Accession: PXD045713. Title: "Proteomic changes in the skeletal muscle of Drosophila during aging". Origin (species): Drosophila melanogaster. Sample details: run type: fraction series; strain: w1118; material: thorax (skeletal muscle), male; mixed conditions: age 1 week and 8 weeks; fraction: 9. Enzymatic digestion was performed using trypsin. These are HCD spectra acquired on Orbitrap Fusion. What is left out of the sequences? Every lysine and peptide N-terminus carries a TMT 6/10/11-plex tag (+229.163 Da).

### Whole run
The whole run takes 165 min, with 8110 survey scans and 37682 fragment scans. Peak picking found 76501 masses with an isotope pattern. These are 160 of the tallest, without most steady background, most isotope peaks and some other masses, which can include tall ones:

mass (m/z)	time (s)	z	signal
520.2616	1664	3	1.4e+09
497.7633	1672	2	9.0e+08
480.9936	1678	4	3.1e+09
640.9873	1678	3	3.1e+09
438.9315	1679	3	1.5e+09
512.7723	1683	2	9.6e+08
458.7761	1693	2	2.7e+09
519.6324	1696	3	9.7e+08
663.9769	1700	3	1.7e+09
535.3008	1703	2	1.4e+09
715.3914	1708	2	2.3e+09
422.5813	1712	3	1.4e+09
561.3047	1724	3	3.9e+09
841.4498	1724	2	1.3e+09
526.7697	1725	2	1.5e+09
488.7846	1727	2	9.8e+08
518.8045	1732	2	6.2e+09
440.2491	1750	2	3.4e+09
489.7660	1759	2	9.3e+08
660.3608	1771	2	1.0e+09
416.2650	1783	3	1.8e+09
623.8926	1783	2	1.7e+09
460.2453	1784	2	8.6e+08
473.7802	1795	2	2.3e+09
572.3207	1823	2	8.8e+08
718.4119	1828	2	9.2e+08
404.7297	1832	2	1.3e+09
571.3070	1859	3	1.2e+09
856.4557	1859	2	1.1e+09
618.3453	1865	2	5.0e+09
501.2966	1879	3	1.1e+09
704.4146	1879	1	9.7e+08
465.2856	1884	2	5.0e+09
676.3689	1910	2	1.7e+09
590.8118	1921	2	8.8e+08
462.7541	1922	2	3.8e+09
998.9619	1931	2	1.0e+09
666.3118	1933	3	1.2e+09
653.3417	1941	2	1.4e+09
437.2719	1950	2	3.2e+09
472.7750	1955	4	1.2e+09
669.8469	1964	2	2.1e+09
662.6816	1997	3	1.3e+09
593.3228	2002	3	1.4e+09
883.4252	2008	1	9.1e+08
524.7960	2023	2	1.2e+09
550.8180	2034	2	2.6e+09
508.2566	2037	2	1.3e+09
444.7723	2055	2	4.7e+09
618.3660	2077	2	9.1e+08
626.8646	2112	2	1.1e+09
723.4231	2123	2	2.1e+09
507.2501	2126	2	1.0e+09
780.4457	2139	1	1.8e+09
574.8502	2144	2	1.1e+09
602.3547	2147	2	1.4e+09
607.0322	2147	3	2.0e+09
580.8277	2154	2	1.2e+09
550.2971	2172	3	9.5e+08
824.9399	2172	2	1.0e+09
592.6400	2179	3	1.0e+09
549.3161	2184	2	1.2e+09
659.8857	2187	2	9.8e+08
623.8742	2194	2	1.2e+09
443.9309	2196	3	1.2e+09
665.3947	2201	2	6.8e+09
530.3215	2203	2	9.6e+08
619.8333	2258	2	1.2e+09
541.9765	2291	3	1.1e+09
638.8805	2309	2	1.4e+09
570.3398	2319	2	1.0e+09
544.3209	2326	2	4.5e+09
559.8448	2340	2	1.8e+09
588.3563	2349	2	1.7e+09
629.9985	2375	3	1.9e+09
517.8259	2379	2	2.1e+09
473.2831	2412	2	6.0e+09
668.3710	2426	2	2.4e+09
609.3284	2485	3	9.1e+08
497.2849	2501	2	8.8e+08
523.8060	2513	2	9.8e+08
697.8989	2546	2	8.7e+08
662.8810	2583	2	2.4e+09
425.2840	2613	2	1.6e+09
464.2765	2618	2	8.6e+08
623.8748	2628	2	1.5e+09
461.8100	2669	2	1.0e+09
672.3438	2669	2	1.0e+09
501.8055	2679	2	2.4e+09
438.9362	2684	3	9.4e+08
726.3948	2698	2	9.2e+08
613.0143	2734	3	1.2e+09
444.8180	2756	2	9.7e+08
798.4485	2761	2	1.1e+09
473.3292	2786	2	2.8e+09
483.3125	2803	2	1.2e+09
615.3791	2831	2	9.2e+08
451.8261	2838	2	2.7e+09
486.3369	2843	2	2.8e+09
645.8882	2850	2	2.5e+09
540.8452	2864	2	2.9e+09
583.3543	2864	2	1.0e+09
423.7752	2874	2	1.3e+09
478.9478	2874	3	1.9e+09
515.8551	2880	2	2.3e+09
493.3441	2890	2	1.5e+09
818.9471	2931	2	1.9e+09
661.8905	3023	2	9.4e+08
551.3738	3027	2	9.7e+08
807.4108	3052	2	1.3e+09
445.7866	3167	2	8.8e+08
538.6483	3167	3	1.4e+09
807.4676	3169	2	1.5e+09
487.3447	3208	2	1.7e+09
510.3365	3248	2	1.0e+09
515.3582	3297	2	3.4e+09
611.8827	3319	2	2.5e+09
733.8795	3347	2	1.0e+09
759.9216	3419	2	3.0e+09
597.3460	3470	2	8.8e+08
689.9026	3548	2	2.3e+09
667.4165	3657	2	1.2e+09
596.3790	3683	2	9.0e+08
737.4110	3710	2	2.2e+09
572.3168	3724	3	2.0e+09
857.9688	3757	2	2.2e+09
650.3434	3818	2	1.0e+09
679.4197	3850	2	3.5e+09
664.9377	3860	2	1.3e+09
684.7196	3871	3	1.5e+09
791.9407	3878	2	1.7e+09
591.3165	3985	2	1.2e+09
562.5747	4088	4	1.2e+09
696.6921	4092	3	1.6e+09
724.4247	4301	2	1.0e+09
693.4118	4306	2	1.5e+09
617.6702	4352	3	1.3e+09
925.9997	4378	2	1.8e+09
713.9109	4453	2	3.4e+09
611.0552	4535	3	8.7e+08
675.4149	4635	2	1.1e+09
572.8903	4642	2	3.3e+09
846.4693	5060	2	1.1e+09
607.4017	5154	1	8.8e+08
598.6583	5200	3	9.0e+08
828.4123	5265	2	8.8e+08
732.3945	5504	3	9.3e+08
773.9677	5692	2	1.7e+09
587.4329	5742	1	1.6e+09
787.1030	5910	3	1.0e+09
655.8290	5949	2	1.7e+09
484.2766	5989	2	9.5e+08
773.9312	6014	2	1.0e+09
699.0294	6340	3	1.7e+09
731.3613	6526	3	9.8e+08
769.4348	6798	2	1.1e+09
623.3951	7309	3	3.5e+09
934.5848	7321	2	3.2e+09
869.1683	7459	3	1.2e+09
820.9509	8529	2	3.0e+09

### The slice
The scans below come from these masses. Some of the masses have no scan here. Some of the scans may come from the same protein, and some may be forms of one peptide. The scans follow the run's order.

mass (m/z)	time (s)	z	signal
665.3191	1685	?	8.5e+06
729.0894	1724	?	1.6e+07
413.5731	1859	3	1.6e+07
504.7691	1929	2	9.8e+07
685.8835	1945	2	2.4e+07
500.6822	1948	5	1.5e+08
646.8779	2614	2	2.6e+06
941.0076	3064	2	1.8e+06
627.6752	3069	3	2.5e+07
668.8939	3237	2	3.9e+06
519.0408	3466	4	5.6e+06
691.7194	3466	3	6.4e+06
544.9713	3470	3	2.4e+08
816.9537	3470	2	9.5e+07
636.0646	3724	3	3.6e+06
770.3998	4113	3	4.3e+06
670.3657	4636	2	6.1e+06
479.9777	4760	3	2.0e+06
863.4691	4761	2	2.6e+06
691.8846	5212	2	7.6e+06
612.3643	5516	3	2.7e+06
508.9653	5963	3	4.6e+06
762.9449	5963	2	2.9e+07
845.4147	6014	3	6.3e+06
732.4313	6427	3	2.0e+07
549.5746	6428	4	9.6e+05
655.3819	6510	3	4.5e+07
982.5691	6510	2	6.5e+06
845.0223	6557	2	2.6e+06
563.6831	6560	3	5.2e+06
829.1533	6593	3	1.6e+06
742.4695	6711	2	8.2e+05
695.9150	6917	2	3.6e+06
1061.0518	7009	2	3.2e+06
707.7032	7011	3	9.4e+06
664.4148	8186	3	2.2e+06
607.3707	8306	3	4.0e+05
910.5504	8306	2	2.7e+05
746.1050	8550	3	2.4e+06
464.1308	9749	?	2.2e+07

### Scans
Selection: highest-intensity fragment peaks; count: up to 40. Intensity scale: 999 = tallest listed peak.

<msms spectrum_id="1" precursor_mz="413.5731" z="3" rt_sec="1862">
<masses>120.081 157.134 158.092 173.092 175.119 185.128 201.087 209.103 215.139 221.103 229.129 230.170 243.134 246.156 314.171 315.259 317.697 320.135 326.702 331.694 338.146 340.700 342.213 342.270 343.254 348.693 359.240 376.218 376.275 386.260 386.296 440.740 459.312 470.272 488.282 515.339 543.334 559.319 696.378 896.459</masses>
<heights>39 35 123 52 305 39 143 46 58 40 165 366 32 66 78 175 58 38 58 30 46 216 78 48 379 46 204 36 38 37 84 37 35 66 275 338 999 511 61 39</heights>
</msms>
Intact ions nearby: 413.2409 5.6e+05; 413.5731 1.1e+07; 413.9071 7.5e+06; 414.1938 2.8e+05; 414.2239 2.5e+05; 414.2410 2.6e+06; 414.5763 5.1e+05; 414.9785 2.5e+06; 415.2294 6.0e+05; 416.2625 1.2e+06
Peptide: IAEHAELAR
Confidence in the match: 0.99
Assignments: 175.119 (y1) | 246.156 (y2) | 359.240 (y3) | 488.282 (y4) | 559.319 (y5) | 696.378 (y6) | 348.693 (y6(2+)) | 896.459 (y8) | 343.254 (b1) | 543.334 (b3) | 340.700 (b4(2+)) | 376.218 (b5(2+)) | 440.740 (b6(2+)) | 158.092 (y1-NH3) | 229.129 (y2-NH3) | 342.213 (y3-NH3) | 470.272 (y4-H2O) | 331.694 (b4-H2O(2+)) | 315.259 (a1) | 386.296 (a2) | 515.339 (a3) | 157.134 (internal-LA-CO) | 173.092 (internal-AE-CO) | 185.128 (internal-LA) | 201.087 (internal-AE) | 209.103 (internal-HA) | 215.139 (internal-EL-CO) | 243.134 (internal-EL) | 314.171 (internal-AEL) | 320.135 (internal-AEH-H2O) | 338.146 (internal-AEH) | 230.170 (cleaved tag)

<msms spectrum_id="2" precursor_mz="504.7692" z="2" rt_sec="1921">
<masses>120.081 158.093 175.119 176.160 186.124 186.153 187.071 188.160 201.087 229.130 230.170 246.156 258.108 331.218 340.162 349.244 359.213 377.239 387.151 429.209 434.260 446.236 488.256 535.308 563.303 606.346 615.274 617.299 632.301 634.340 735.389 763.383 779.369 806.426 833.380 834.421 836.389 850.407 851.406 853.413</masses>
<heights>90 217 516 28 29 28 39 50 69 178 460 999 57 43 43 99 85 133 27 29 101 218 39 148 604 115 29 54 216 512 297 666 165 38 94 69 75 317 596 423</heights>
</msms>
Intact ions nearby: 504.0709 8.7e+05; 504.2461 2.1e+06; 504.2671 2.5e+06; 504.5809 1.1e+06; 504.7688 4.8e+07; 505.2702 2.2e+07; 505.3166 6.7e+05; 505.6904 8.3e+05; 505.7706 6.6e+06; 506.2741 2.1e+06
Peptide: FGEAEAR
Confidence in the match: 0.99
Assignments: 175.119 (y1) | 246.156 (y2) | 446.236 (y4) | 632.301 (y6) | 377.239 (b1) | 434.260 (b2) | 563.303 (b3) | 634.340 (b4) | 763.383 (b5) | 834.421 (b6) | 158.093 (y1-NH3) | 229.130 (y2-NH3) | 429.209 (y4-NH3) | 615.274 (y6-NH3) | 349.244 (a1) | 535.308 (a3) | 606.346 (a4) | 735.389 (a5) | 806.426 (a6) | 187.071 (internal-GE) | 201.087 (internal-EA) | 258.108 (internal-GEA) | 387.151 (internal-GEAE) | 120.081 (F immonium) | 230.170 (cleaved tag)

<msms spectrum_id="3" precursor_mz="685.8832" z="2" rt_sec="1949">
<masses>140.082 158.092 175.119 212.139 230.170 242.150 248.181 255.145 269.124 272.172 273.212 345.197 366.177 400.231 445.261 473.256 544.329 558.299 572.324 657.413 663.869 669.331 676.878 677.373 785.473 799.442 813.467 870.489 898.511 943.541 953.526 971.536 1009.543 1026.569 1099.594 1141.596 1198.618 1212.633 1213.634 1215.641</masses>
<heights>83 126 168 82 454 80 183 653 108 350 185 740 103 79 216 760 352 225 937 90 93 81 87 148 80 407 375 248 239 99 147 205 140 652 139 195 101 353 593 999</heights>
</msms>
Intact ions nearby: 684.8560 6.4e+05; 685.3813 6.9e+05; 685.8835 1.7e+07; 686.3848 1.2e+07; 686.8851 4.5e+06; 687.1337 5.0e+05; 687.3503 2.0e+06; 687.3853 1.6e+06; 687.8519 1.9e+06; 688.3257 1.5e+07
Peptide: DQVLQGTQPR
Confidence in the match: 0.99
Assignments: 175.119 (y1) | 272.172 (y2) | 400.231 (y3) | 558.299 (y5) | 799.442 (y7) | 898.511 (y8) | 1026.569 (y9) | 345.197 (b1) | 473.256 (b2) | 572.324 (b3) | 813.467 (b5) | 870.489 (b6) | 971.536 (b7) | 1099.594 (b8) | 158.092 (y1-NH3) | 255.145 (y2-NH3) | 669.331 (y6-NH3) | 1009.543 (y9-NH3) | 953.526 (b7-H2O) | 445.261 (a2) | 544.329 (a3) | 785.473 (a5) | 943.541 (a7) | 676.878 (parent-H2O(2+)) | 677.373 (parent-NH3(2+)) | 242.150 (internal-LQ) | 230.170 (cleaved tag)

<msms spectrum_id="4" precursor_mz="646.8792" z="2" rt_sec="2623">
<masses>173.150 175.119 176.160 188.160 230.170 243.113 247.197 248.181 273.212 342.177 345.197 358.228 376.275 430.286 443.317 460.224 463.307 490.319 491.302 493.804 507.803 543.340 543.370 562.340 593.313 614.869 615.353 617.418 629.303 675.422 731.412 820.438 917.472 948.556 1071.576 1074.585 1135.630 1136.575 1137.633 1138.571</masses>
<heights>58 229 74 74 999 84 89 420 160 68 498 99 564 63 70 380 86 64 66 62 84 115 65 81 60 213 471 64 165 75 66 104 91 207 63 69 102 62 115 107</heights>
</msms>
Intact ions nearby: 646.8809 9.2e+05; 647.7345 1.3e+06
Peptide: DSSVLADK
Confidence in the match: 0.99
Assignments: 376.275 (y1) | 491.302 (y2) | 562.340 (y3) | 675.422 (y4) | 948.556 (y7) | 345.197 (b1) | 731.412 (b5) | 917.472 (b7) | 230.170 (cleaved tag)

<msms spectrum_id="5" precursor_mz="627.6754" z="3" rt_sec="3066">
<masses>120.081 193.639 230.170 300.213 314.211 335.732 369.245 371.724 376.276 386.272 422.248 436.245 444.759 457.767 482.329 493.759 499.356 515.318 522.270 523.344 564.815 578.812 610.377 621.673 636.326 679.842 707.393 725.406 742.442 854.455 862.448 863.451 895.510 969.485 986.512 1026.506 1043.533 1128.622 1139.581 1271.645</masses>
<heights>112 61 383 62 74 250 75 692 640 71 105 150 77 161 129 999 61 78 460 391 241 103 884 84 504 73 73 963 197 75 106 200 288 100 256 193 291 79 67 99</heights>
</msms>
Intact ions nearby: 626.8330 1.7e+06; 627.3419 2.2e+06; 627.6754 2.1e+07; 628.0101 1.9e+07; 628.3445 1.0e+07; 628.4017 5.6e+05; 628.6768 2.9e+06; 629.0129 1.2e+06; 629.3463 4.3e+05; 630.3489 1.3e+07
Peptide: RLQDEDGIDSFK
Confidence in the match: 0.99
Assignments: 376.276 (y1) | 523.344 (y2) | 610.377 (y3) | 725.406 (y4) | 895.510 (y6) | 1139.581 (y8) | 386.272 (b1) | 193.639 (b1(2+)) | 499.356 (b2) | 314.211 (b3(2+)) | 742.442 (b4) | 371.724 (b4(2+)) | 436.245 (b5(2+)) | 986.512 (b6) | 493.759 (b6(2+)) | 1043.533 (b7) | 522.270 (b7(2+)) | 578.812 (b8(2+)) | 1271.645 (b9) | 636.326 (b9(2+)) | 679.842 (b10(2+)) | 707.393 (y4-H2O) | 482.329 (b2-NH3) | 854.455 (b5-NH3) | 969.485 (b6-NH3) | 1026.506 (b7-NH3) | 621.673 (parent-H2O(3+)) | 120.081 (F immonium) | 230.170 (cleaved tag)

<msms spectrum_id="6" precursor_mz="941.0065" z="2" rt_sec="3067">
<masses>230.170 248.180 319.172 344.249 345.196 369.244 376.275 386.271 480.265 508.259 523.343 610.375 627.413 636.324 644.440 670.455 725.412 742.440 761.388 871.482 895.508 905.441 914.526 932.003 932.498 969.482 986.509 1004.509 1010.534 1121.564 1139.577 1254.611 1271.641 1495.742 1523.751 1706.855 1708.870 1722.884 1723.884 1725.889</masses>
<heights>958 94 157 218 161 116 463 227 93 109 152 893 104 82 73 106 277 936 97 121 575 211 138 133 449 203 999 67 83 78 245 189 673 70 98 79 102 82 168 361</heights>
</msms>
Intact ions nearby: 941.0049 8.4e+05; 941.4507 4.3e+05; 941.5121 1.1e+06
The same neutral mass as scan 5, in a different charge state and at about the same time. Shared peaks include scan 5's b6, b9, b9(2+), y1, y2, y3, y6 and y8.
Peptide: RLQDEDGIDSFK
Confidence in the match: 0.99
Assignments: 376.275 (y1) | 523.343 (y2) | 610.375 (y3) | 895.508 (y6) | 1010.534 (y7) | 1139.577 (y8) | 1254.611 (y9) | 1495.742 (y11) | 386.271 (b1) | 627.413 (b3) | 742.440 (b4) | 871.482 (b5) | 986.509 (b6) | 1271.641 (b9) | 636.324 (b9(2+)) | 1121.564 (y8-H2O) | 969.482 (b6-NH3) | 932.003 (parent-H2O(2+)) | 932.498 (parent-NH3(2+)) | 230.170 (cleaved tag)

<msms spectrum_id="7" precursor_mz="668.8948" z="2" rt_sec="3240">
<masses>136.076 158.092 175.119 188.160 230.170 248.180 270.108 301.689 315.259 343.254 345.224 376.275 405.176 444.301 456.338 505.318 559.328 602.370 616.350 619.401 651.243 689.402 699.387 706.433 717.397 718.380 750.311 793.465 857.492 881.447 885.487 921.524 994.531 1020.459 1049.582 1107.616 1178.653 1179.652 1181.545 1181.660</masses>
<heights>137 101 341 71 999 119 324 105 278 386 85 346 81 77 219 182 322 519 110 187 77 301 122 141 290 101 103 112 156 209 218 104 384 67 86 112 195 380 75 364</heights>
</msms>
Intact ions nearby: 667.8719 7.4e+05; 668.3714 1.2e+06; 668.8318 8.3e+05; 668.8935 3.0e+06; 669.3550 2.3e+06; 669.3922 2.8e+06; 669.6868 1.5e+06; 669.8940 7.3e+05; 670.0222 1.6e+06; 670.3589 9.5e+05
Peptide: ILYSSQQLR
Confidence in the match: 0.99
Assignments: 175.119 (y1) | 718.380 (y6) | 881.447 (y7) | 994.531 (y8) | 343.254 (b1) | 456.338 (b2) | 619.401 (b3) | 706.433 (b4) | 793.465 (b5) | 921.524 (b6) | 1049.582 (b7) | 158.092 (y1-NH3) | 315.259 (a1) | 136.076 (Y immonium) | 230.170 (cleaved tag)

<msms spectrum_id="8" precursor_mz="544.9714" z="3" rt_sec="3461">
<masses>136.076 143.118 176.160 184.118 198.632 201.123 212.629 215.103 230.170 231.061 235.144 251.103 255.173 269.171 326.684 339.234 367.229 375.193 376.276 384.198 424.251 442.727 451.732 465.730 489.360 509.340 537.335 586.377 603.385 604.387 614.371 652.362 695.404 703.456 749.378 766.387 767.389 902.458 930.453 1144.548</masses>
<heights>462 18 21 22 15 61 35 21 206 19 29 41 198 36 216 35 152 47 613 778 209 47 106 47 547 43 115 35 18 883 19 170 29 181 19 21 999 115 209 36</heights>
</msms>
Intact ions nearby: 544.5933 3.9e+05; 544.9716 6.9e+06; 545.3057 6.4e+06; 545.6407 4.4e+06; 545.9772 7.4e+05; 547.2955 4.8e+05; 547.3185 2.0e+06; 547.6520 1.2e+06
Peptide: HGIDDYVDIK
Confidence in the match: 0.99
Assignments: 376.276 (y1) | 489.360 (y2) | 604.387 (y3) | 703.456 (y4) | 367.229 (b1) | 184.118 (b1(2+)) | 424.251 (b2) | 212.629 (b2(2+)) | 537.335 (b3) | 269.171 (b3(2+)) | 652.362 (b4) | 326.684 (b4(2+)) | 767.389 (b5) | 384.198 (b5(2+)) | 930.453 (b6) | 465.730 (b6(2+)) | 1144.548 (b8) | 586.377 (y3-H2O) | 749.378 (b5-H2O) | 375.193 (b5-H2O(2+)) | 339.234 (a1) | 509.340 (a3) | 902.458 (a6) | 215.103 (internal-VD) | 231.061 (internal-DD) | 136.076 (Y immonium) | 230.170 (cleaved tag)

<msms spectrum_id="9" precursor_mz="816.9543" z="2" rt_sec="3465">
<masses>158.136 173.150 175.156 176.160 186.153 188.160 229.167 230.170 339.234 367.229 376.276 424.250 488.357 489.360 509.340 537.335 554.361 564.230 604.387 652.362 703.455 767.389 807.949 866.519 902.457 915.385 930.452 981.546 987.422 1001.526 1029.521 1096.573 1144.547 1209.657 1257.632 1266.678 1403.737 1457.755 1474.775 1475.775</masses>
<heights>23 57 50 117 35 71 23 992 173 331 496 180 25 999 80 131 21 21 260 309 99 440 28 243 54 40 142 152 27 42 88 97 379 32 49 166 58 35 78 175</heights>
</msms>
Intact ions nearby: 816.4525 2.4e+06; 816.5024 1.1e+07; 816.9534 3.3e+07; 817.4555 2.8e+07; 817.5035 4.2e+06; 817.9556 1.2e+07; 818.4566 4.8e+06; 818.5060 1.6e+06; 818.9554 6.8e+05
The same neutral mass as scan 8, at another charge and at about the same time. Recurring here: scan 8's b4, b5, b6, b8, y1, y2, y3 and y4.
Peptide: HGIDDYVDIK
Confidence in the match: 0.99
Assignments: 376.276 (y1) | 489.360 (y2) | 604.387 (y3) | 703.455 (y4) | 866.519 (y5) | 981.546 (y6) | 1096.573 (y7) | 1209.657 (y8) | 1266.678 (y9) | 367.229 (b1) | 424.250 (b2) | 537.335 (b3) | 652.362 (b4) | 767.389 (b5) | 930.452 (b6) | 1029.521 (b7) | 1144.547 (b8) | 1257.632 (b9) | 339.234 (a1) | 509.340 (a3) | 902.457 (a6) | 1001.526 (a7) | 807.949 (parent-H2O(2+)) | 230.170 (cleaved tag)

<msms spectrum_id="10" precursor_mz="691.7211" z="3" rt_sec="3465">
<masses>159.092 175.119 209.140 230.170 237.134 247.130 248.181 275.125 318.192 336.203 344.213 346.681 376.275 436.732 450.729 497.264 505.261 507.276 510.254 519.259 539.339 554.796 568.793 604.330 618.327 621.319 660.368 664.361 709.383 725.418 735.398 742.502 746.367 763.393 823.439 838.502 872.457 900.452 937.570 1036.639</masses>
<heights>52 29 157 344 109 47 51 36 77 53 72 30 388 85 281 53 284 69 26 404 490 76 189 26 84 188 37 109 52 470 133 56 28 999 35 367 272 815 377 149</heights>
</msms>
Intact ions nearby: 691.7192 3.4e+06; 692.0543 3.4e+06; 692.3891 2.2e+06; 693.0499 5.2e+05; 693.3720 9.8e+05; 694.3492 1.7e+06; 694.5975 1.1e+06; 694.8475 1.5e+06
Peptide: NYNAAHHVVLWYK
Confidence in the match: 0.99
Assignments: 376.275 (y1) | 539.339 (y2) | 725.418 (y3) | 838.502 (y4) | 937.570 (y5) | 1036.639 (y6) | 344.213 (b1) | 507.276 (b2) | 621.319 (b3) | 763.393 (b5) | 900.452 (b6) | 450.729 (b6(2+)) | 519.259 (b7(2+)) | 568.793 (b8(2+)) | 618.327 (b9(2+)) | 746.367 (b5-NH3) | 510.254 (b7-H2O(2+)) | 735.398 (a5) | 872.457 (a6) | 209.140 (internal-HV-CO) | 237.134 (internal-HV) | 247.130 (internal-HH-CO) | 275.125 (internal-HH) | 336.203 (internal-HVV) | 159.092 (W immonium) | 230.170 (cleaved tag)

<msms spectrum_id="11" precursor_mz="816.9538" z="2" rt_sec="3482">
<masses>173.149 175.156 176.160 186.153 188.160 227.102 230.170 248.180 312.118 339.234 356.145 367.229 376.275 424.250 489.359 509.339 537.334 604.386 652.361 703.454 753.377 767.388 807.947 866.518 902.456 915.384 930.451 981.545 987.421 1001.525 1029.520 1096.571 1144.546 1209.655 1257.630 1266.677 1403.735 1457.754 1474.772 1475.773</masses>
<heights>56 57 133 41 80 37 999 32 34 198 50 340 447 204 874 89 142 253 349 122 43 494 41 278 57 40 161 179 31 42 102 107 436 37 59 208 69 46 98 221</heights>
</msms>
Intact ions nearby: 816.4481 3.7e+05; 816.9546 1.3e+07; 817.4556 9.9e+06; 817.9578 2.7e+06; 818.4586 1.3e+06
Same neutral mass as scan 8, at another charge and at about the same time. Shared peaks include scan 8's b4, b5, b6, b8, y1, y2, y3 and y4.
Peptide: HGIDDYVDIK
Confidence in the match: 0.99
Assignments: 376.275 (y1) | 489.359 (y2) | 604.386 (y3) | 703.454 (y4) | 866.518 (y5) | 981.545 (y6) | 1096.571 (y7) | 1209.655 (y8) | 1266.677 (y9) | 367.229 (b1) | 424.250 (b2) | 537.334 (b3) | 652.361 (b4) | 767.388 (b5) | 930.451 (b6) | 1029.520 (b7) | 1144.546 (b8) | 1257.630 (b9) | 339.234 (a1) | 509.339 (a3) | 902.456 (a6) | 1001.525 (a7) | 807.947 (parent-H2O(2+)) | 230.170 (cleaved tag)

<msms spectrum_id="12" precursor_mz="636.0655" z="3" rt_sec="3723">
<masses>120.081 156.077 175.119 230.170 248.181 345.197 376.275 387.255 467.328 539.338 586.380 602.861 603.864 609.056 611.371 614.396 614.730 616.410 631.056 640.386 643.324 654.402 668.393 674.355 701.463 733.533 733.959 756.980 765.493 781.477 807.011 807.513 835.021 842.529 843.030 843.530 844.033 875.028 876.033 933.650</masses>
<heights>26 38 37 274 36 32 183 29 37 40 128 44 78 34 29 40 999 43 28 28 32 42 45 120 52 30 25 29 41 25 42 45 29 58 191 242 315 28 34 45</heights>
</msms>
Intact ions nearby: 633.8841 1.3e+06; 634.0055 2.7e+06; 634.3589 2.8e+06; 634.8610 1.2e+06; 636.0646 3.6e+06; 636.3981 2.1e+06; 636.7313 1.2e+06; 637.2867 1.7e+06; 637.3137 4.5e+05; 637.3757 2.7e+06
Peptide: M(ox)QGLGLQSLKK
Confidence in the match: 0.90
Assignments: 376.275 (y1) | 733.533 (y2) | 933.650 (y4) | 467.328 (y4(2+)) | 616.410 (y7(2+)) | 701.463 (y9(2+)) | 765.493 (y10(2+)) | 756.980 (y10-NH3(2+)) | 611.371 (b4-CH4SO) | 668.393 (b5-CH4SO) | 781.477 (b6-CH4SO) | 614.730 (parent-CH4SO(3+)) | 230.170 (cleaved tag)

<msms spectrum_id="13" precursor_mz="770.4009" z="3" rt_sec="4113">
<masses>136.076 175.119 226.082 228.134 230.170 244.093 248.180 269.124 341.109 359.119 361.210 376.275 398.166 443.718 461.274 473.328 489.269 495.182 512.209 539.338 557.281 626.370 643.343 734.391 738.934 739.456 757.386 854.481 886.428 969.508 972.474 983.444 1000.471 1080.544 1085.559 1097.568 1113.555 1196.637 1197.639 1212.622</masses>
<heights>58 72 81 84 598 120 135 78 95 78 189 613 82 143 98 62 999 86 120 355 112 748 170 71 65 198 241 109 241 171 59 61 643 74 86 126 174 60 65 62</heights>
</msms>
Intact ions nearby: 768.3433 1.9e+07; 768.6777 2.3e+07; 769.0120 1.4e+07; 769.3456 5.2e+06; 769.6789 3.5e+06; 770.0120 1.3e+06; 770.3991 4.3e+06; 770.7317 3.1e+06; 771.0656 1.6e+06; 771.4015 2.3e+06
Peptide: MQPGNENIVQDDISYK
Confidence in the match: 0.99
Assignments: 376.275 (y1) | 539.338 (y2) | 626.370 (y3) | 739.456 (y4) | 854.481 (y5) | 969.508 (y6) | 1097.568 (y7) | 1196.637 (y8) | 361.210 (b1) | 489.269 (b2) | 643.343 (b4) | 757.386 (b5) | 886.428 (b6) | 1000.471 (b7) | 1113.555 (b8) | 1212.622 (b9) | 1080.544 (y7-NH3) | 983.444 (b7-NH3) | 461.274 (a2) | 972.474 (a7) | 1085.559 (a8) | 226.082 (internal-NE-H2O) | 228.134 (internal-NI) | 244.093 (internal-NE) | 269.124 (internal-PGN) | 359.119 (internal-QDD) | 398.166 (internal-PGNE) | 512.209 (internal-PGNEN) | 136.076 (Y immonium) | 230.170 (cleaved tag) | 1197.639 (y8 M+1)

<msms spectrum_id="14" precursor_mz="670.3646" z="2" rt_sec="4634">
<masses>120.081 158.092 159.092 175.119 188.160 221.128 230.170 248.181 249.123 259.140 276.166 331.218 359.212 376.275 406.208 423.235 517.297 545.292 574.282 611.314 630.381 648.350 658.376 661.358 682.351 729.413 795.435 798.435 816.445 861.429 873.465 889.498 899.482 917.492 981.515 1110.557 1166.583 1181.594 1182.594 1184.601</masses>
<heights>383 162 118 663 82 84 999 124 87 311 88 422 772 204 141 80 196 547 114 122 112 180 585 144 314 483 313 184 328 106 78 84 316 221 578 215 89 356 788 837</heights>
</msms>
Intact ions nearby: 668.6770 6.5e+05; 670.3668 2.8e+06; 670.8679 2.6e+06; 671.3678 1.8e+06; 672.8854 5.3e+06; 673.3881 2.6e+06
Peptide: EWLASTFTR
Confidence in the match: 0.99
Assignments: 175.119 (y1) | 276.166 (y2) | 423.235 (y3) | 611.314 (y5) | 682.351 (y6) | 795.435 (y7) | 981.515 (y8) | 359.212 (b1) | 545.292 (b2) | 658.376 (b3) | 729.413 (b4) | 816.445 (b5) | 917.492 (b6) | 158.092 (y1-NH3) | 259.140 (y2-NH3) | 406.208 (y3-NH3) | 798.435 (b5-H2O) | 899.482 (b6-H2O) | 331.218 (a1) | 517.297 (a2) | 630.381 (a3) | 889.498 (a6) | 661.358 (parent-H2O(2+)) | 221.128 (internal-TF-CO) | 249.123 (internal-TF) | 120.081 (F immonium) | 159.092 (W immonium) | 230.170 (cleaved tag)

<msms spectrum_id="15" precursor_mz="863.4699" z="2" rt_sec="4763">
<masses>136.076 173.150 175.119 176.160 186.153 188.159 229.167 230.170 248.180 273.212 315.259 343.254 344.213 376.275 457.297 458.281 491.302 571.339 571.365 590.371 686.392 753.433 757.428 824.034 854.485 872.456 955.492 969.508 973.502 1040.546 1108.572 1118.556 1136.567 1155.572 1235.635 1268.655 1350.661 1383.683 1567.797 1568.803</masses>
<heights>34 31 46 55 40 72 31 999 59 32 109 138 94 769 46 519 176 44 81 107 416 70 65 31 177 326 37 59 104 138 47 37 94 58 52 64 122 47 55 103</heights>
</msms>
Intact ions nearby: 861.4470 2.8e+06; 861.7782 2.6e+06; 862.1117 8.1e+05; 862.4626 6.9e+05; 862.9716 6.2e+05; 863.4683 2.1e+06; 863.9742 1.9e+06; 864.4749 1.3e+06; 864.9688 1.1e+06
Peptide: LDLDADTYVDK
Confidence in the match: 0.99
Assignments: 376.275 (y1) | 491.302 (y2) | 590.371 (y3) | 753.433 (y4) | 854.485 (y5) | 969.508 (y6) | 1040.546 (y7) | 1155.572 (y8) | 1268.655 (y9) | 1383.683 (y10) | 343.254 (b1) | 458.281 (b2) | 571.365 (b3) | 686.392 (b4) | 757.428 (b5) | 872.456 (b6) | 973.502 (b7) | 1136.567 (b8) | 1235.635 (b9) | 1350.661 (b10) | 955.492 (b7-H2O) | 1118.556 (b8-H2O) | 315.259 (a1) | 1108.572 (a8) | 136.076 (Y immonium) | 230.170 (cleaved tag)

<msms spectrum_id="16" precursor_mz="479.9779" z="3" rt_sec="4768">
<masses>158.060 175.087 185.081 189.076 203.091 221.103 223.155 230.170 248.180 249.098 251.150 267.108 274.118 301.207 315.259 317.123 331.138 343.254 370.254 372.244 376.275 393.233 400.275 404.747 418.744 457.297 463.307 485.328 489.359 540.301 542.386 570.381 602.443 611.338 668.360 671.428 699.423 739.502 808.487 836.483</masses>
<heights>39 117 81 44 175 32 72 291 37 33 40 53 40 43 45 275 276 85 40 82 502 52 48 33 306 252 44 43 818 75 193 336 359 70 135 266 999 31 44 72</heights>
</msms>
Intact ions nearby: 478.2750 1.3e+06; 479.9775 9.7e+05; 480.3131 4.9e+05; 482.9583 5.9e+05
Peptide: LGGLEHIIK
Confidence in the match: 0.99
Assignments: 376.275 (y1) | 489.359 (y2) | 602.443 (y3) | 739.502 (y4) | 370.254 (y4(2+)) | 343.254 (b1) | 400.275 (b2) | 457.297 (b3) | 570.381 (b4) | 699.423 (b5) | 836.483 (b6) | 418.744 (b6(2+)) | 315.259 (a1) | 542.386 (a4) | 671.428 (a5) | 808.487 (a6) | 223.155 (internal-HI-CO) | 249.098 (internal-EH-H2O) | 251.150 (internal-HI) | 267.108 (internal-EH) | 230.170 (cleaved tag)

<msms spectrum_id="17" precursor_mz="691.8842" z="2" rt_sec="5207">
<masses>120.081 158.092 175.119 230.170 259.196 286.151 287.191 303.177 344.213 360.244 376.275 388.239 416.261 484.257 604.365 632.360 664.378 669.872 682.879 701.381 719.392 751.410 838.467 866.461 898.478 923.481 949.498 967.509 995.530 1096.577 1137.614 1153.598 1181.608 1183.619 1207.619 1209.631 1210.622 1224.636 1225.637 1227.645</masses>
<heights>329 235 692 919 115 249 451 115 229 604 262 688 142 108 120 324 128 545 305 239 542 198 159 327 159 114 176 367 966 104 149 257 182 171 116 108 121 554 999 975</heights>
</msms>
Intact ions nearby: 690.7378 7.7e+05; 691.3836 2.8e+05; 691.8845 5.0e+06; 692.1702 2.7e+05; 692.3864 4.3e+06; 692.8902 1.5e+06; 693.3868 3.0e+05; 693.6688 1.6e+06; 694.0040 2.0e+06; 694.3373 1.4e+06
Peptide: GTPFSFTLGAR
Confidence in the match: 0.99
Assignments: 175.119 (y1) | 303.177 (y3) | 416.261 (y4) | 664.378 (y6) | 751.410 (y7) | 898.478 (y8) | 995.530 (y9) | 1096.577 (y10) | 287.191 (b1) | 388.239 (b2) | 632.360 (b4) | 719.392 (b5) | 866.461 (b6) | 967.509 (b7) | 1137.614 (b9) | 158.092 (y1-NH3) | 286.151 (y3-NH3) | 701.381 (b5-H2O) | 949.498 (b7-H2O) | 259.196 (a1) | 360.244 (a2) | 604.365 (a4) | 838.467 (a6) | 682.879 (parent-H2O(2+)) | 120.081 (F immonium) | 230.170 (cleaved tag)

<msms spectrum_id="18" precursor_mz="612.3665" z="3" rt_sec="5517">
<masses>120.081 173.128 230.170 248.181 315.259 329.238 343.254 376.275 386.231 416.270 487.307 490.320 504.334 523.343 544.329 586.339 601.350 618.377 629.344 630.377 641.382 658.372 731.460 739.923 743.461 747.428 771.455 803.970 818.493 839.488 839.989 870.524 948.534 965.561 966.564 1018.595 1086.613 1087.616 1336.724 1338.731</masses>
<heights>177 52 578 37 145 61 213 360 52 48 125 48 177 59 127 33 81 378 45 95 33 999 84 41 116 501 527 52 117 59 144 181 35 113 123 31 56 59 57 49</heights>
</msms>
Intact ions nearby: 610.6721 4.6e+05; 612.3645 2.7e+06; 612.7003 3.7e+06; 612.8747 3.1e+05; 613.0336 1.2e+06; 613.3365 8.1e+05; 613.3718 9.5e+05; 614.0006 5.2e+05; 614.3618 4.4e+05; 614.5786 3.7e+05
Peptide: VSAGNIVFSINQK
Confidence in the match: 0.99
Assignments: 376.275 (y1) | 504.334 (y2) | 618.377 (y3) | 731.460 (y4) | 818.493 (y5) | 965.561 (y6) | 329.238 (b1) | 416.270 (b2) | 487.307 (b3) | 544.329 (b4) | 658.372 (b5) | 771.455 (b6) | 870.524 (b7) | 601.350 (y3-NH3) | 948.534 (y6-NH3) | 1086.613 (b9-H2O) | 630.377 (a5) | 743.461 (a6) | 120.081 (F immonium) | 230.170 (cleaved tag) | 966.564 (y6 M+1) | 1087.616 (b9-H2O M+1)

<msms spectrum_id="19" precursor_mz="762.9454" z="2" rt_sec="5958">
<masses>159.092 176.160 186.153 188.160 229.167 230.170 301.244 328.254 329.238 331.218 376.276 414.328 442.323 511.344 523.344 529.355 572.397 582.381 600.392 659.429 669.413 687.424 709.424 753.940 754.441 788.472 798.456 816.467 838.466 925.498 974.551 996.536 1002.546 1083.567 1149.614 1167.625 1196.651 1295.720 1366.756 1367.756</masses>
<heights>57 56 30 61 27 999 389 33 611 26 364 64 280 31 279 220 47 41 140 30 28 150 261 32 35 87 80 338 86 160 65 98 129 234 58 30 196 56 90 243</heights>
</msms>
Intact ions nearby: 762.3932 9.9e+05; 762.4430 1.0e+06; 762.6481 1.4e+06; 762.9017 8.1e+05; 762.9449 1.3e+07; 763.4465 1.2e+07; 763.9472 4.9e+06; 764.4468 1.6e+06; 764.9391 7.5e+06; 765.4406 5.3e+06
Peptide: VISASEWFK
Confidence in the match: 0.99
Assignments: 376.276 (y1) | 523.344 (y2) | 709.424 (y3) | 838.466 (y4) | 925.498 (y5) | 996.536 (y6) | 1083.567 (y7) | 1196.651 (y8) | 329.238 (b1) | 442.323 (b2) | 529.355 (b3) | 600.392 (b4) | 687.424 (b5) | 816.467 (b6) | 1002.546 (b7) | 1149.614 (b8) | 511.344 (b3-H2O) | 582.381 (b4-H2O) | 669.413 (b5-H2O) | 798.456 (b6-H2O) | 301.244 (a1) | 414.328 (a2) | 572.397 (a4) | 659.429 (a5) | 788.472 (a6) | 974.551 (a7) | 753.940 (parent-H2O(2+)) | 159.092 (W immonium) | 230.170 (cleaved tag) | 754.441 (parent-H2O(2+) M+1)

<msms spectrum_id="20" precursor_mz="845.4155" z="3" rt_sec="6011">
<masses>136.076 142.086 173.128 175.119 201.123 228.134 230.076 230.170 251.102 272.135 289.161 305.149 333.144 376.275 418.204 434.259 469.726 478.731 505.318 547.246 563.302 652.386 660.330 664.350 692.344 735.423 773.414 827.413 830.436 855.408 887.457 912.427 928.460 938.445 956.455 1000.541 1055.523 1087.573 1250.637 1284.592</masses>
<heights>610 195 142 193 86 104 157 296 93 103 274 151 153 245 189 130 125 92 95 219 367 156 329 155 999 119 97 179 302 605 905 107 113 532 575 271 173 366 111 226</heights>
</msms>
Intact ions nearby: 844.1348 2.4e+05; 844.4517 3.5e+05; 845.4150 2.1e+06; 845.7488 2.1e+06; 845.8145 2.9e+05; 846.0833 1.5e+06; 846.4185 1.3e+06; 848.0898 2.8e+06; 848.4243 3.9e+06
Peptide: GFEEYTVNDYSLGGIIEENR
Confidence in the match: 0.99
Assignments: 175.119 (y1) | 289.161 (y2) | 418.204 (y3) | 547.246 (y4) | 660.330 (y5) | 773.414 (y6) | 830.436 (y7) | 887.457 (y8) | 1000.541 (y9) | 1087.573 (y10) | 1250.637 (y11) | 434.259 (b2) | 563.302 (b3) | 692.344 (b4) | 855.408 (b5) | 956.455 (b6) | 1055.523 (b7) | 1284.592 (b9) | 272.135 (y2-NH3) | 938.445 (b6-H2O) | 664.350 (a4) | 827.413 (a5) | 928.460 (a6) | 173.128 (internal-TV-CO) | 201.123 (internal-TV) | 228.134 (internal-LGG) | 230.076 (internal-ND) | 251.102 (internal-YS) | 136.076 (Y immonium) | 230.170 (cleaved tag)

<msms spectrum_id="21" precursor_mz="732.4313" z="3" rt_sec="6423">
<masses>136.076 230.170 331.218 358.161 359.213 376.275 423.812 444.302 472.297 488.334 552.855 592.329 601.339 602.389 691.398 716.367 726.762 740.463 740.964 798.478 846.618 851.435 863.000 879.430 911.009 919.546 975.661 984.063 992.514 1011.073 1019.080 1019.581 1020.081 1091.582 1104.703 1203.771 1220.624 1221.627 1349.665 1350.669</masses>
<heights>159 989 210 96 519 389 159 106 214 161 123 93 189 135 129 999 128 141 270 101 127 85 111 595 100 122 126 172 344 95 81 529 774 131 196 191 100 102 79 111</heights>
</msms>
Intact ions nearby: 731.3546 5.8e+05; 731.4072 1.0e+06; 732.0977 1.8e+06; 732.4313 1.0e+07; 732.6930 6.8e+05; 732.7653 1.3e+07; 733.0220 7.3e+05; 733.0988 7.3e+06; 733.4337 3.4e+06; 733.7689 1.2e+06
Peptide: EIEDYIVEEIKK
Confidence in the match: 0.99
Assignments: 376.275 (y1) | 846.618 (y3) | 423.812 (y3(2+)) | 975.661 (y4) | 488.334 (y4(2+)) | 1104.703 (y5) | 552.855 (y5(2+)) | 1203.771 (y6) | 602.389 (y6(2+)) | 740.463 (y8(2+)) | 359.213 (b1) | 472.297 (b2) | 601.339 (b3) | 716.367 (b4) | 879.430 (b5) | 992.514 (b6) | 1091.582 (b7) | 1220.624 (b8) | 1349.665 (b9) | 331.218 (a1) | 444.302 (a2) | 851.435 (a5) | 726.762 (parent-NH3(3+)) | 358.161 (internal-IED) | 136.076 (Y immonium) | 230.170 (cleaved tag) | 1221.627 (b8 M+1) | 1350.669 (b9 M+1)

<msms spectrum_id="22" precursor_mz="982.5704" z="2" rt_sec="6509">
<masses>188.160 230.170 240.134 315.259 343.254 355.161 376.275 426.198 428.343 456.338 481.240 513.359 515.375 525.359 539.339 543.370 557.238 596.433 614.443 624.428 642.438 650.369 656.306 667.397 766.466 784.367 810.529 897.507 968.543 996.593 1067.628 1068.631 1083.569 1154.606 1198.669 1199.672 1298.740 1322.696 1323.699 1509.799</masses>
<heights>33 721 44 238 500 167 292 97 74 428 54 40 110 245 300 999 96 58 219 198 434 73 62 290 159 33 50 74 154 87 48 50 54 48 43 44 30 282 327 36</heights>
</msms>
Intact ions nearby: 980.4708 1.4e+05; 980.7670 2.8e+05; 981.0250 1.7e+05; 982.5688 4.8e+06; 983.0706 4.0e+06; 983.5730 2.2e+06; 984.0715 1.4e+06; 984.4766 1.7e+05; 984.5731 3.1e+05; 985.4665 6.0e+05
Peptide: LLSVPAADAMVQYK
Confidence in the match: 0.99
Assignments: 376.275 (y1) | 539.339 (y2) | 667.397 (y3) | 766.466 (y4) | 897.507 (y5) | 968.543 (y6) | 1083.569 (y7) | 1154.606 (y8) | 1322.696 (y10) | 343.254 (b1) | 456.338 (b2) | 543.370 (b3) | 642.438 (b4) | 810.529 (b6) | 996.593 (b8) | 1067.628 (b9) | 1198.669 (b10) | 650.369 (y3-NH3) | 525.359 (b3-H2O) | 624.428 (b4-H2O) | 315.259 (a1) | 428.343 (a2) | 515.375 (a3) | 614.443 (a4) | 240.134 (internal-PAA) | 355.161 (internal-PAAD) | 426.198 (internal-PAADA) | 557.238 (internal-PAADAM) | 230.170 (cleaved tag) | 1068.631 (b9 M+1) | 1199.672 (b10 M+1) | 1323.699 (y10 M+1)

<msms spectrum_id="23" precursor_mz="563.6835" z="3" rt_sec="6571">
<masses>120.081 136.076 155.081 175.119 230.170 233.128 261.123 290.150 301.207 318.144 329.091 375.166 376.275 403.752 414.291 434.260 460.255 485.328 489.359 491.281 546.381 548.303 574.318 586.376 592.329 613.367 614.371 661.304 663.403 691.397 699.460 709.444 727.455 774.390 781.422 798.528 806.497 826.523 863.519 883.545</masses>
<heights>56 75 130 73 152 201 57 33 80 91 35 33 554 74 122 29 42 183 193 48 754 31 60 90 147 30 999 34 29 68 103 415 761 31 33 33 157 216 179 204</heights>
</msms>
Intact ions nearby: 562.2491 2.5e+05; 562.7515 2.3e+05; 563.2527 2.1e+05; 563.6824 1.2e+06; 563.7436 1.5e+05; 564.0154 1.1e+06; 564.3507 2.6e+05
Peptide: ALAELVGPYGIK
Confidence in the match: 0.99
Assignments: 376.275 (y1) | 489.359 (y2) | 546.381 (y3) | 709.444 (y4) | 806.497 (y5) | 403.752 (y5(2+)) | 863.519 (y6) | 301.207 (b1) | 414.291 (b2) | 485.328 (b3) | 614.371 (b4) | 727.455 (b5) | 826.523 (b6) | 883.545 (b7) | 586.376 (a4) | 699.460 (a5) | 798.528 (a6) | 155.081 (internal-GP) | 233.128 (internal-PY-CO) | 261.123 (internal-PY) | 318.144 (internal-GPY) | 375.166 (internal-GPYG) | 136.076 (Y immonium) | 230.170 (cleaved tag)

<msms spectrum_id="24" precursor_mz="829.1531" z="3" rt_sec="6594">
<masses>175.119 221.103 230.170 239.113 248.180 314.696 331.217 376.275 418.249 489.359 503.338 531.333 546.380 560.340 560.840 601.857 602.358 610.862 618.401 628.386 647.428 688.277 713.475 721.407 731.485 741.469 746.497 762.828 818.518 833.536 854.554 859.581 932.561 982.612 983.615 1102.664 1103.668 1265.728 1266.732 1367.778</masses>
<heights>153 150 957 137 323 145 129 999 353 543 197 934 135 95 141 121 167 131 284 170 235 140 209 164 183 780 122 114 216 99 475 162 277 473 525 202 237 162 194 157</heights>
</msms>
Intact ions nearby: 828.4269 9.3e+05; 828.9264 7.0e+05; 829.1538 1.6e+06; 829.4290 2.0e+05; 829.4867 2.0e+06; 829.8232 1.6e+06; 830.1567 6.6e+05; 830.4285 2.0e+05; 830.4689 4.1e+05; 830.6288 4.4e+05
Peptide: TSLPILQHTYGINSLELK
Confidence in the match: 0.99
Assignments: 376.275 (y1) | 489.359 (y2) | 618.401 (y3) | 731.485 (y4) | 818.518 (y5) | 932.561 (y6) | 1102.664 (y8) | 1265.728 (y9) | 331.217 (b1) | 418.249 (b2) | 531.333 (b3) | 628.386 (b4) | 741.469 (b5) | 854.554 (b6) | 982.612 (b7) | 560.340 (b8(2+)) | 610.862 (b9(2+)) | 713.475 (y4-H2O) | 601.857 (b9-H2O(2+)) | 503.338 (a3) | 221.103 (internal-HT-H2O) | 239.113 (internal-HT) | 230.170 (cleaved tag) | 602.358 (b9-H2O(2+) M+1) | 983.615 (b7 M+1) | 1103.668 (y8 M+1) | 1266.732 (y9 M+1)

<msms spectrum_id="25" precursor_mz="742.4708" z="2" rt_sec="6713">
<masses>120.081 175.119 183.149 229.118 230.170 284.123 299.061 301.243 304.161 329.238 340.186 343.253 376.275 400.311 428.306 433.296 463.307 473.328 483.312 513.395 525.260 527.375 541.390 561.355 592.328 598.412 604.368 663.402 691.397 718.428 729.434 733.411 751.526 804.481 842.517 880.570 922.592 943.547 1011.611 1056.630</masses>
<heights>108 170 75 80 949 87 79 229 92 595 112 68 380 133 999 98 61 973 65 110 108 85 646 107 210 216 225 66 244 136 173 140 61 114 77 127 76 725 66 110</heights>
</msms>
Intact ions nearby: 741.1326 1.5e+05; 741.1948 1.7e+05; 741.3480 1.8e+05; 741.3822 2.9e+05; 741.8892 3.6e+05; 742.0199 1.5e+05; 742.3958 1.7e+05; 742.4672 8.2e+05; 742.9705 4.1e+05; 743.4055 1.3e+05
Peptide: VVIPLEMPK
Confidence in the match: 0.99
Assignments: 376.275 (y1) | 473.328 (y2) | 604.368 (y3) | 733.411 (y4) | 943.547 (y6) | 1056.630 (y7) | 329.238 (b1) | 428.306 (b2) | 541.390 (b3) | 751.526 (b5) | 880.570 (b6) | 1011.611 (b7) | 301.243 (a1) | 400.311 (a2) | 513.395 (a3) | 340.186 (internal-PLE) | 230.170 (cleaved tag)

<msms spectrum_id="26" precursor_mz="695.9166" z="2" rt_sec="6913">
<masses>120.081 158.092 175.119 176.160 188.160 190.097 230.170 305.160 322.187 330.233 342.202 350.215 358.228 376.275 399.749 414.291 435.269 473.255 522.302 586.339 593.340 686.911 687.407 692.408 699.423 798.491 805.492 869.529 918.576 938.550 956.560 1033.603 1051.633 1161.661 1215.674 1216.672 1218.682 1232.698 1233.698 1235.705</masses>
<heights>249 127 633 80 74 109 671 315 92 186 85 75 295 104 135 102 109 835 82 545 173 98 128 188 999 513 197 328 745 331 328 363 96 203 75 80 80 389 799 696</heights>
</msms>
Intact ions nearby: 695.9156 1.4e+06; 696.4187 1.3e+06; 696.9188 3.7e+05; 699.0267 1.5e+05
Peptide: QDLLVASLFR
Confidence in the match: 0.99
Assignments: 175.119 (y1) | 322.187 (y2) | 435.269 (y3) | 522.302 (y4) | 593.340 (y5) | 692.408 (y6) | 805.492 (y7) | 918.576 (y8) | 1033.603 (y9) | 358.228 (b1) | 473.255 (b2) | 586.339 (b3) | 699.423 (b4) | 798.491 (b5) | 869.529 (b6) | 956.560 (b7) | 158.092 (y1-NH3) | 305.160 (y2-NH3) | 938.550 (b7-H2O) | 1051.633 (b8-H2O) | 330.233 (a1) | 686.911 (parent-H2O(2+)) | 687.407 (parent-NH3(2+)) | 342.202 (internal-DLL) | 120.081 (F immonium) | 230.170 (cleaved tag)

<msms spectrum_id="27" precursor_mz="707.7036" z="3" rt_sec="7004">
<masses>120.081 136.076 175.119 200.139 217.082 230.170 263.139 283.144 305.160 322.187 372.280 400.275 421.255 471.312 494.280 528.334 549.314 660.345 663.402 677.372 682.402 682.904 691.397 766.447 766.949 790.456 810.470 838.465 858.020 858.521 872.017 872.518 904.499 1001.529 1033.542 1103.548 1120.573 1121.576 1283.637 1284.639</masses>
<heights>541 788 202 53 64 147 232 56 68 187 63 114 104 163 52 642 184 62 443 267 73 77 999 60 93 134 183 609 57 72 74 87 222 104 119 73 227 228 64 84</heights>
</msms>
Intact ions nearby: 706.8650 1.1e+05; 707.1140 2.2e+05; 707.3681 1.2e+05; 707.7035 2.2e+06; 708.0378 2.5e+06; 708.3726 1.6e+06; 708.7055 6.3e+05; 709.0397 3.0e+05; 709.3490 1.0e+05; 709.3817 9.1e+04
Peptide: GLAGYFYSENLQQVFR
Confidence in the match: 0.99
Assignments: 175.119 (y1) | 322.187 (y2) | 421.255 (y3) | 549.314 (y4) | 677.372 (y5) | 790.456 (y6) | 904.499 (y7) | 1033.542 (y8) | 1120.573 (y9) | 1283.637 (y10) | 400.275 (b2) | 471.312 (b3) | 528.334 (b4) | 691.397 (b5) | 838.465 (b6) | 1001.529 (b7) | 305.160 (y2-NH3) | 660.345 (y5-NH3) | 1103.548 (y9-NH3) | 372.280 (a2) | 663.402 (a5) | 810.470 (a6) | 217.082 (internal-SE) | 120.081 (F immonium) | 136.076 (Y immonium) | 230.170 (cleaved tag) | 1121.576 (y9 M+1) | 1284.639 (y10 M+1)

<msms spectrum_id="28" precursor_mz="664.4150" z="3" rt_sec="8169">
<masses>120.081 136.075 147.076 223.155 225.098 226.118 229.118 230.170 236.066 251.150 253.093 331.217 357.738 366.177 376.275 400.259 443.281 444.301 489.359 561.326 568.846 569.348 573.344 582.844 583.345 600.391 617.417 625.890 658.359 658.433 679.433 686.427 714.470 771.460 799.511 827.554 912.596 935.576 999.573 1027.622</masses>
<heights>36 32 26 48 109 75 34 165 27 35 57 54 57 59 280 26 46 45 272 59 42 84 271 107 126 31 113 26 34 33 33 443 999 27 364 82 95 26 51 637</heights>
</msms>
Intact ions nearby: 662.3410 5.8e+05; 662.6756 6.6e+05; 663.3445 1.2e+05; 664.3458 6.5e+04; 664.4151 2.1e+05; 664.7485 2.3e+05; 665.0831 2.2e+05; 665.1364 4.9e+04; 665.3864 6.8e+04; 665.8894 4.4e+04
Peptide: TLELIIDHLPQLK
Confidence in the match: 0.99
Assignments: 376.275 (y1) | 489.359 (y2) | 617.417 (y3) | 714.470 (y4) | 357.738 (y4(2+)) | 827.554 (y5) | 331.217 (b1) | 444.301 (b2) | 573.344 (b3) | 686.427 (b4) | 799.511 (b5) | 912.596 (b6) | 1027.622 (b7) | 582.844 (b8(2+)) | 600.391 (y3-NH3) | 658.433 (a4) | 223.155 (internal-HL-CO) | 225.098 (internal-DH-CO) | 226.118 (internal-PQ) | 229.118 (internal-ID) | 251.150 (internal-HL) | 253.093 (internal-DH) | 366.177 (internal-IDH) | 230.170 (cleaved tag) | 583.345 (b8(2+) M+1)

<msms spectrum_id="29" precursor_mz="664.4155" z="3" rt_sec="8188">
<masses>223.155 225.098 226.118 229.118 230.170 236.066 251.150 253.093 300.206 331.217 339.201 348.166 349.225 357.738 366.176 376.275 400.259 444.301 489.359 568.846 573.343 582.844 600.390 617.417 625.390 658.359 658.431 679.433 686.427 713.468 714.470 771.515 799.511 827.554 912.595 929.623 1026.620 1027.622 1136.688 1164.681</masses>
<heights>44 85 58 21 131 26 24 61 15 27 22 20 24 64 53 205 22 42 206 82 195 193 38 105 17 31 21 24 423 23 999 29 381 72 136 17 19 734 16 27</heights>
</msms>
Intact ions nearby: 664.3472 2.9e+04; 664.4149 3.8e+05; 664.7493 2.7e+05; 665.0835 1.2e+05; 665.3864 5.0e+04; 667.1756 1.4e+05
The same precursor as scan 28 and at about the same time. Shared peaks include scan 28's b7, b8(2+), y1, y2, y3, y4, y4(2+) and y5.
Peptide: TLELIIDHLPQLK
Confidence in the match: 0.99
Assignments: 376.275 (y1) | 489.359 (y2) | 617.417 (y3) | 714.470 (y4) | 357.738 (y4(2+)) | 827.554 (y5) | 331.217 (b1) | 444.301 (b2) | 573.343 (b3) | 686.427 (b4) | 799.511 (b5) | 912.595 (b6) | 1027.622 (b7) | 1164.681 (b8) | 582.844 (b8(2+)) | 600.390 (y3-NH3) | 349.225 (y4-NH3(2+)) | 658.431 (a4) | 771.515 (a5) | 1136.688 (a8) | 223.155 (internal-HL-CO) | 225.098 (internal-DH-CO) | 226.118 (internal-PQ) | 229.118 (internal-ID) | 251.150 (internal-HL) | 253.093 (internal-DH) | 339.201 (internal-LPQ) | 366.176 (internal-IDH) | 230.170 (cleaved tag)

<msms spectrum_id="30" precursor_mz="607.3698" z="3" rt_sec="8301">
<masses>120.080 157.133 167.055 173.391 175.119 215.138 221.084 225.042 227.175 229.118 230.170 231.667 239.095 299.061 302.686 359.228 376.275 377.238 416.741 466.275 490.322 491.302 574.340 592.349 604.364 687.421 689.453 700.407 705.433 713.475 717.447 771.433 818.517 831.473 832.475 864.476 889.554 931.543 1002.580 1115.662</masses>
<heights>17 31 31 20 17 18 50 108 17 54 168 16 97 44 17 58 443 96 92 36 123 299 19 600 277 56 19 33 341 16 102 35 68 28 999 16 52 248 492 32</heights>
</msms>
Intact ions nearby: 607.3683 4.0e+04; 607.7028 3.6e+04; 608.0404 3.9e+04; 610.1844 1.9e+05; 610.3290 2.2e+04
Peptide: FINLDVAILTDK
Confidence in the match: 0.99
Assignments: 376.275 (y1) | 491.302 (y2) | 592.349 (y3) | 705.433 (y4) | 818.517 (y5) | 889.554 (y6) | 377.238 (b1) | 490.322 (b2) | 604.364 (b3) | 717.447 (b4) | 832.475 (b5) | 931.543 (b6) | 1002.580 (b7) | 1115.662 (b8) | 574.340 (y3-H2O) | 687.421 (y4-H2O) | 689.453 (a4) | 215.138 (internal-LT) | 227.175 (internal-IL) | 229.118 (internal-LD) | 120.080 (F immonium) | 230.170 (cleaved tag)

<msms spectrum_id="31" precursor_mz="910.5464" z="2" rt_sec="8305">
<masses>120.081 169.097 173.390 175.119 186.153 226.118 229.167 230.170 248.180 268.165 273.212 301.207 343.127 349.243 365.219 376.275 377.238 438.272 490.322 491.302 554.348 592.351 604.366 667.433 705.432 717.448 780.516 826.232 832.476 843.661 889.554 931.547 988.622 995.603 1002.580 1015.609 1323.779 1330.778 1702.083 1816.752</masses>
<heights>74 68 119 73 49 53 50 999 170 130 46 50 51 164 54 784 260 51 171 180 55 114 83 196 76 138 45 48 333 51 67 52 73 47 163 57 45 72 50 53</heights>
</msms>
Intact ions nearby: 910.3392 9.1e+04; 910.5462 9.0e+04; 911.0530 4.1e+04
Same neutral mass as scan 30, in a different charge state and at about the same time. The peaks in common include scan 30's b5, b6, b7, y1, y2, y3, y4 and y6.
Peptide: FINLDVAILTDK
Confidence in the match: 0.99
Assignments: 376.275 (y1) | 491.302 (y2) | 592.351 (y3) | 705.432 (y4) | 889.554 (y6) | 988.622 (y7) | 1330.778 (y10) | 377.238 (b1) | 490.322 (b2) | 604.366 (b3) | 717.448 (b4) | 832.476 (b5) | 931.547 (b6) | 1002.580 (b7) | 349.243 (a1) | 120.081 (F immonium) | 230.170 (cleaved tag)

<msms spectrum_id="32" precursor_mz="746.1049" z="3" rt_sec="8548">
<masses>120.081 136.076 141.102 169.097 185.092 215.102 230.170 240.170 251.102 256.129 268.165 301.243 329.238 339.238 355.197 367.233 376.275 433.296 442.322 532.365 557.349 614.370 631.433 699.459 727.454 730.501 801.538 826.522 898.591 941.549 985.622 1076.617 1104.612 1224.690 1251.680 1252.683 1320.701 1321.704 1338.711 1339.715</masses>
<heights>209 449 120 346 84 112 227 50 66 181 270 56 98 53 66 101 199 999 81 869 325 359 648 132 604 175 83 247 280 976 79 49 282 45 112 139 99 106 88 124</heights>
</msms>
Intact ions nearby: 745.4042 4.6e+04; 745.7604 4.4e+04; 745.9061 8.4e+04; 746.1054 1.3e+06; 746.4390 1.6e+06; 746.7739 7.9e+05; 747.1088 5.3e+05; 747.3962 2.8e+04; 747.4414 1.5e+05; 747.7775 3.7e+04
Peptide: VLDGIVDYFSPAVVVGK
Confidence in the match: 0.99
Assignments: 376.275 (y1) | 433.296 (y2) | 532.365 (y3) | 631.433 (y4) | 730.501 (y5) | 801.538 (y6) | 898.591 (y7) | 985.622 (y8) | 329.238 (b1) | 442.322 (b2) | 557.349 (b3) | 614.370 (b4) | 727.454 (b5) | 826.522 (b6) | 941.549 (b7) | 1104.612 (b8) | 1251.680 (b9) | 1338.711 (b10) | 1320.701 (b10-H2O) | 301.243 (a1) | 699.459 (a5) | 1076.617 (a8) | 141.102 (internal-PA-CO) | 169.097 (internal-PA) | 185.092 (internal-SP) | 215.102 (internal-VD) | 256.129 (internal-SPA) | 268.165 (internal-PAV) | 355.197 (internal-SPAV) | 367.233 (internal-PAVV) | 120.081 (F immonium) | 136.076 (Y immonium) | 230.170 (cleaved tag) | 1252.683 (b9 M+1) | 1321.704 (b10-H2O M+1) | 1339.715 (b10 M+1)

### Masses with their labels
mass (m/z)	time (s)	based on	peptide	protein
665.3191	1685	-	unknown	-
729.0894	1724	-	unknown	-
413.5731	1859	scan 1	IAEHAELAR	Hem
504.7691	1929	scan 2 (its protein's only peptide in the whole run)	FGEAEAR	Lac (rests on one peptide)
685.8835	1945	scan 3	DQVLQGTQPR	tobi
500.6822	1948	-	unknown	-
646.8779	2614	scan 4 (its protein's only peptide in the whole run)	DSSVLADK	OstDelta (rests on one peptide)
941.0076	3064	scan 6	RLQDEDGIDSFK	tobi
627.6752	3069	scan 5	RLQDEDGIDSFK	tobi
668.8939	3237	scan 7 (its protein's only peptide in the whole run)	ILYSSQQLR	Uncharacterized protein, isoform K (M9PDE6) (rests on one peptide)
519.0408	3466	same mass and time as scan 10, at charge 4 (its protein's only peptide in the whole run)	NYNAAHHVVLWYK	RH13652p (Q9W257) (rests on one peptide)
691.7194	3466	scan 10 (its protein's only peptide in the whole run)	NYNAAHHVVLWYK	RH13652p (Q9W257) (rests on one peptide)
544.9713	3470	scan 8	HGIDDYVDIK	Ssadh
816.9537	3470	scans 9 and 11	HGIDDYVDIK	Ssadh
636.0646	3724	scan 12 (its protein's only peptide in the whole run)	M(ox)QGLGLQSLKK	ND-MLRQ (rests on one peptide)
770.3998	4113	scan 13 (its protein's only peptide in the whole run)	MQPGNENIVQDDISYK	spin (rests on one peptide)
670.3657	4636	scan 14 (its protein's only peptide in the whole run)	EWLASTFTR	Pde1c (rests on one peptide)
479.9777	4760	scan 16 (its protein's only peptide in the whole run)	LGGLEHIIK	wapl (rests on one peptide)
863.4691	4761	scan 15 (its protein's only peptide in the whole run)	LDLDADTYVDK	Mtr4 (rests on one peptide)
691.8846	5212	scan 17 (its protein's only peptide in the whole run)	GTPFSFTLGAR	peptidylprolyl isomerase (Q9VGK3) (rests on one peptide)
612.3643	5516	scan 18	VSAGNIVFSINQK	Hem
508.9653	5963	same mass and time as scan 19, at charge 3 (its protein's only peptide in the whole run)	VISASEWFK	10-formyltetrahydrofolate dehydrogenase (Q6NNU7) (rests on one peptide)
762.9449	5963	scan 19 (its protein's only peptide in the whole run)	VISASEWFK	10-formyltetrahydrofolate dehydrogenase (Q6NNU7) (rests on one peptide)
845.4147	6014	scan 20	GFEEYTVNDYSLGGIIEENR	lt
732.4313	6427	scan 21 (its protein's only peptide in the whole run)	EIEDYIVEEIKK	cass (rests on one peptide)
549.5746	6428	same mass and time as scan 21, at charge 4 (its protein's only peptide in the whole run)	EIEDYIVEEIKK	cass (rests on one peptide)
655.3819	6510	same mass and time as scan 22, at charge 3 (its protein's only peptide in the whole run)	LLSVPAADAMVQYK	UDP-glucuronosyltransferase (D6W4K8) (rests on one peptide)
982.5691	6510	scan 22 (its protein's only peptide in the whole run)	LLSVPAADAMVQYK	UDP-glucuronosyltransferase (D6W4K8) (rests on one peptide)
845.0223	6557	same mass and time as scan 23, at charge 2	ALAELVGPYGIK	Hem
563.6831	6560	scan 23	ALAELVGPYGIK	Hem
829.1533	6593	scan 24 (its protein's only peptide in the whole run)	TSLPILQHTYGINSLELK	Cdc14 (rests on one peptide)
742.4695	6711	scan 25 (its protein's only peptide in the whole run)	VVIPLEMPK	E(bx) (rests on one peptide)
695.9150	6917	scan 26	QDLLVASLFR	raptor-RA
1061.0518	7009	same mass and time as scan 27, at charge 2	GLAGYFYSENLQQVFR	Ssadh
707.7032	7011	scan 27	GLAGYFYSENLQQVFR	Ssadh
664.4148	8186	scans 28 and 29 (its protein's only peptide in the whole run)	TLELIIDHLPQLK	PlexA (rests on one peptide)
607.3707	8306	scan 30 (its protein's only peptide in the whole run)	FINLDVAILTDK	nmd (rests on one peptide)
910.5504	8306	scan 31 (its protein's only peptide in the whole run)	FINLDVAILTDK	nmd (rests on one peptide)
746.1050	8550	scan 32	VLDGIVDYFSPAVVVGK	lt
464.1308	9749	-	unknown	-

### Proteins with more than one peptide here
- Scans 1, 18 and 23: 3 peptides of Membrane-associated protein Hem (Hem, P55162). These scans cover residues 506-514, 800-812 and 838-849 of its 1126 residues.
- Scans 3, 5 and 6: 2 peptides of RE74917p (tobi, Q9VBR6). These scans cover residues 113-122 and 393-404 of its 657 residues.
- Scans 8, 9, 11 and 27: 2 peptides of Succinate-semialdehyde dehydrogenase (Ssadh, Q9VBP6). These scans cover residues 436-451 and 490-499 of its 509 residues.
- Scans 20 and 32: 2 peptides of Vacuolar protein sorting-associated protein 41 homolog (lt, Q7PL76). These scans cover residues 329-348 and 712-728 of its 841 residues.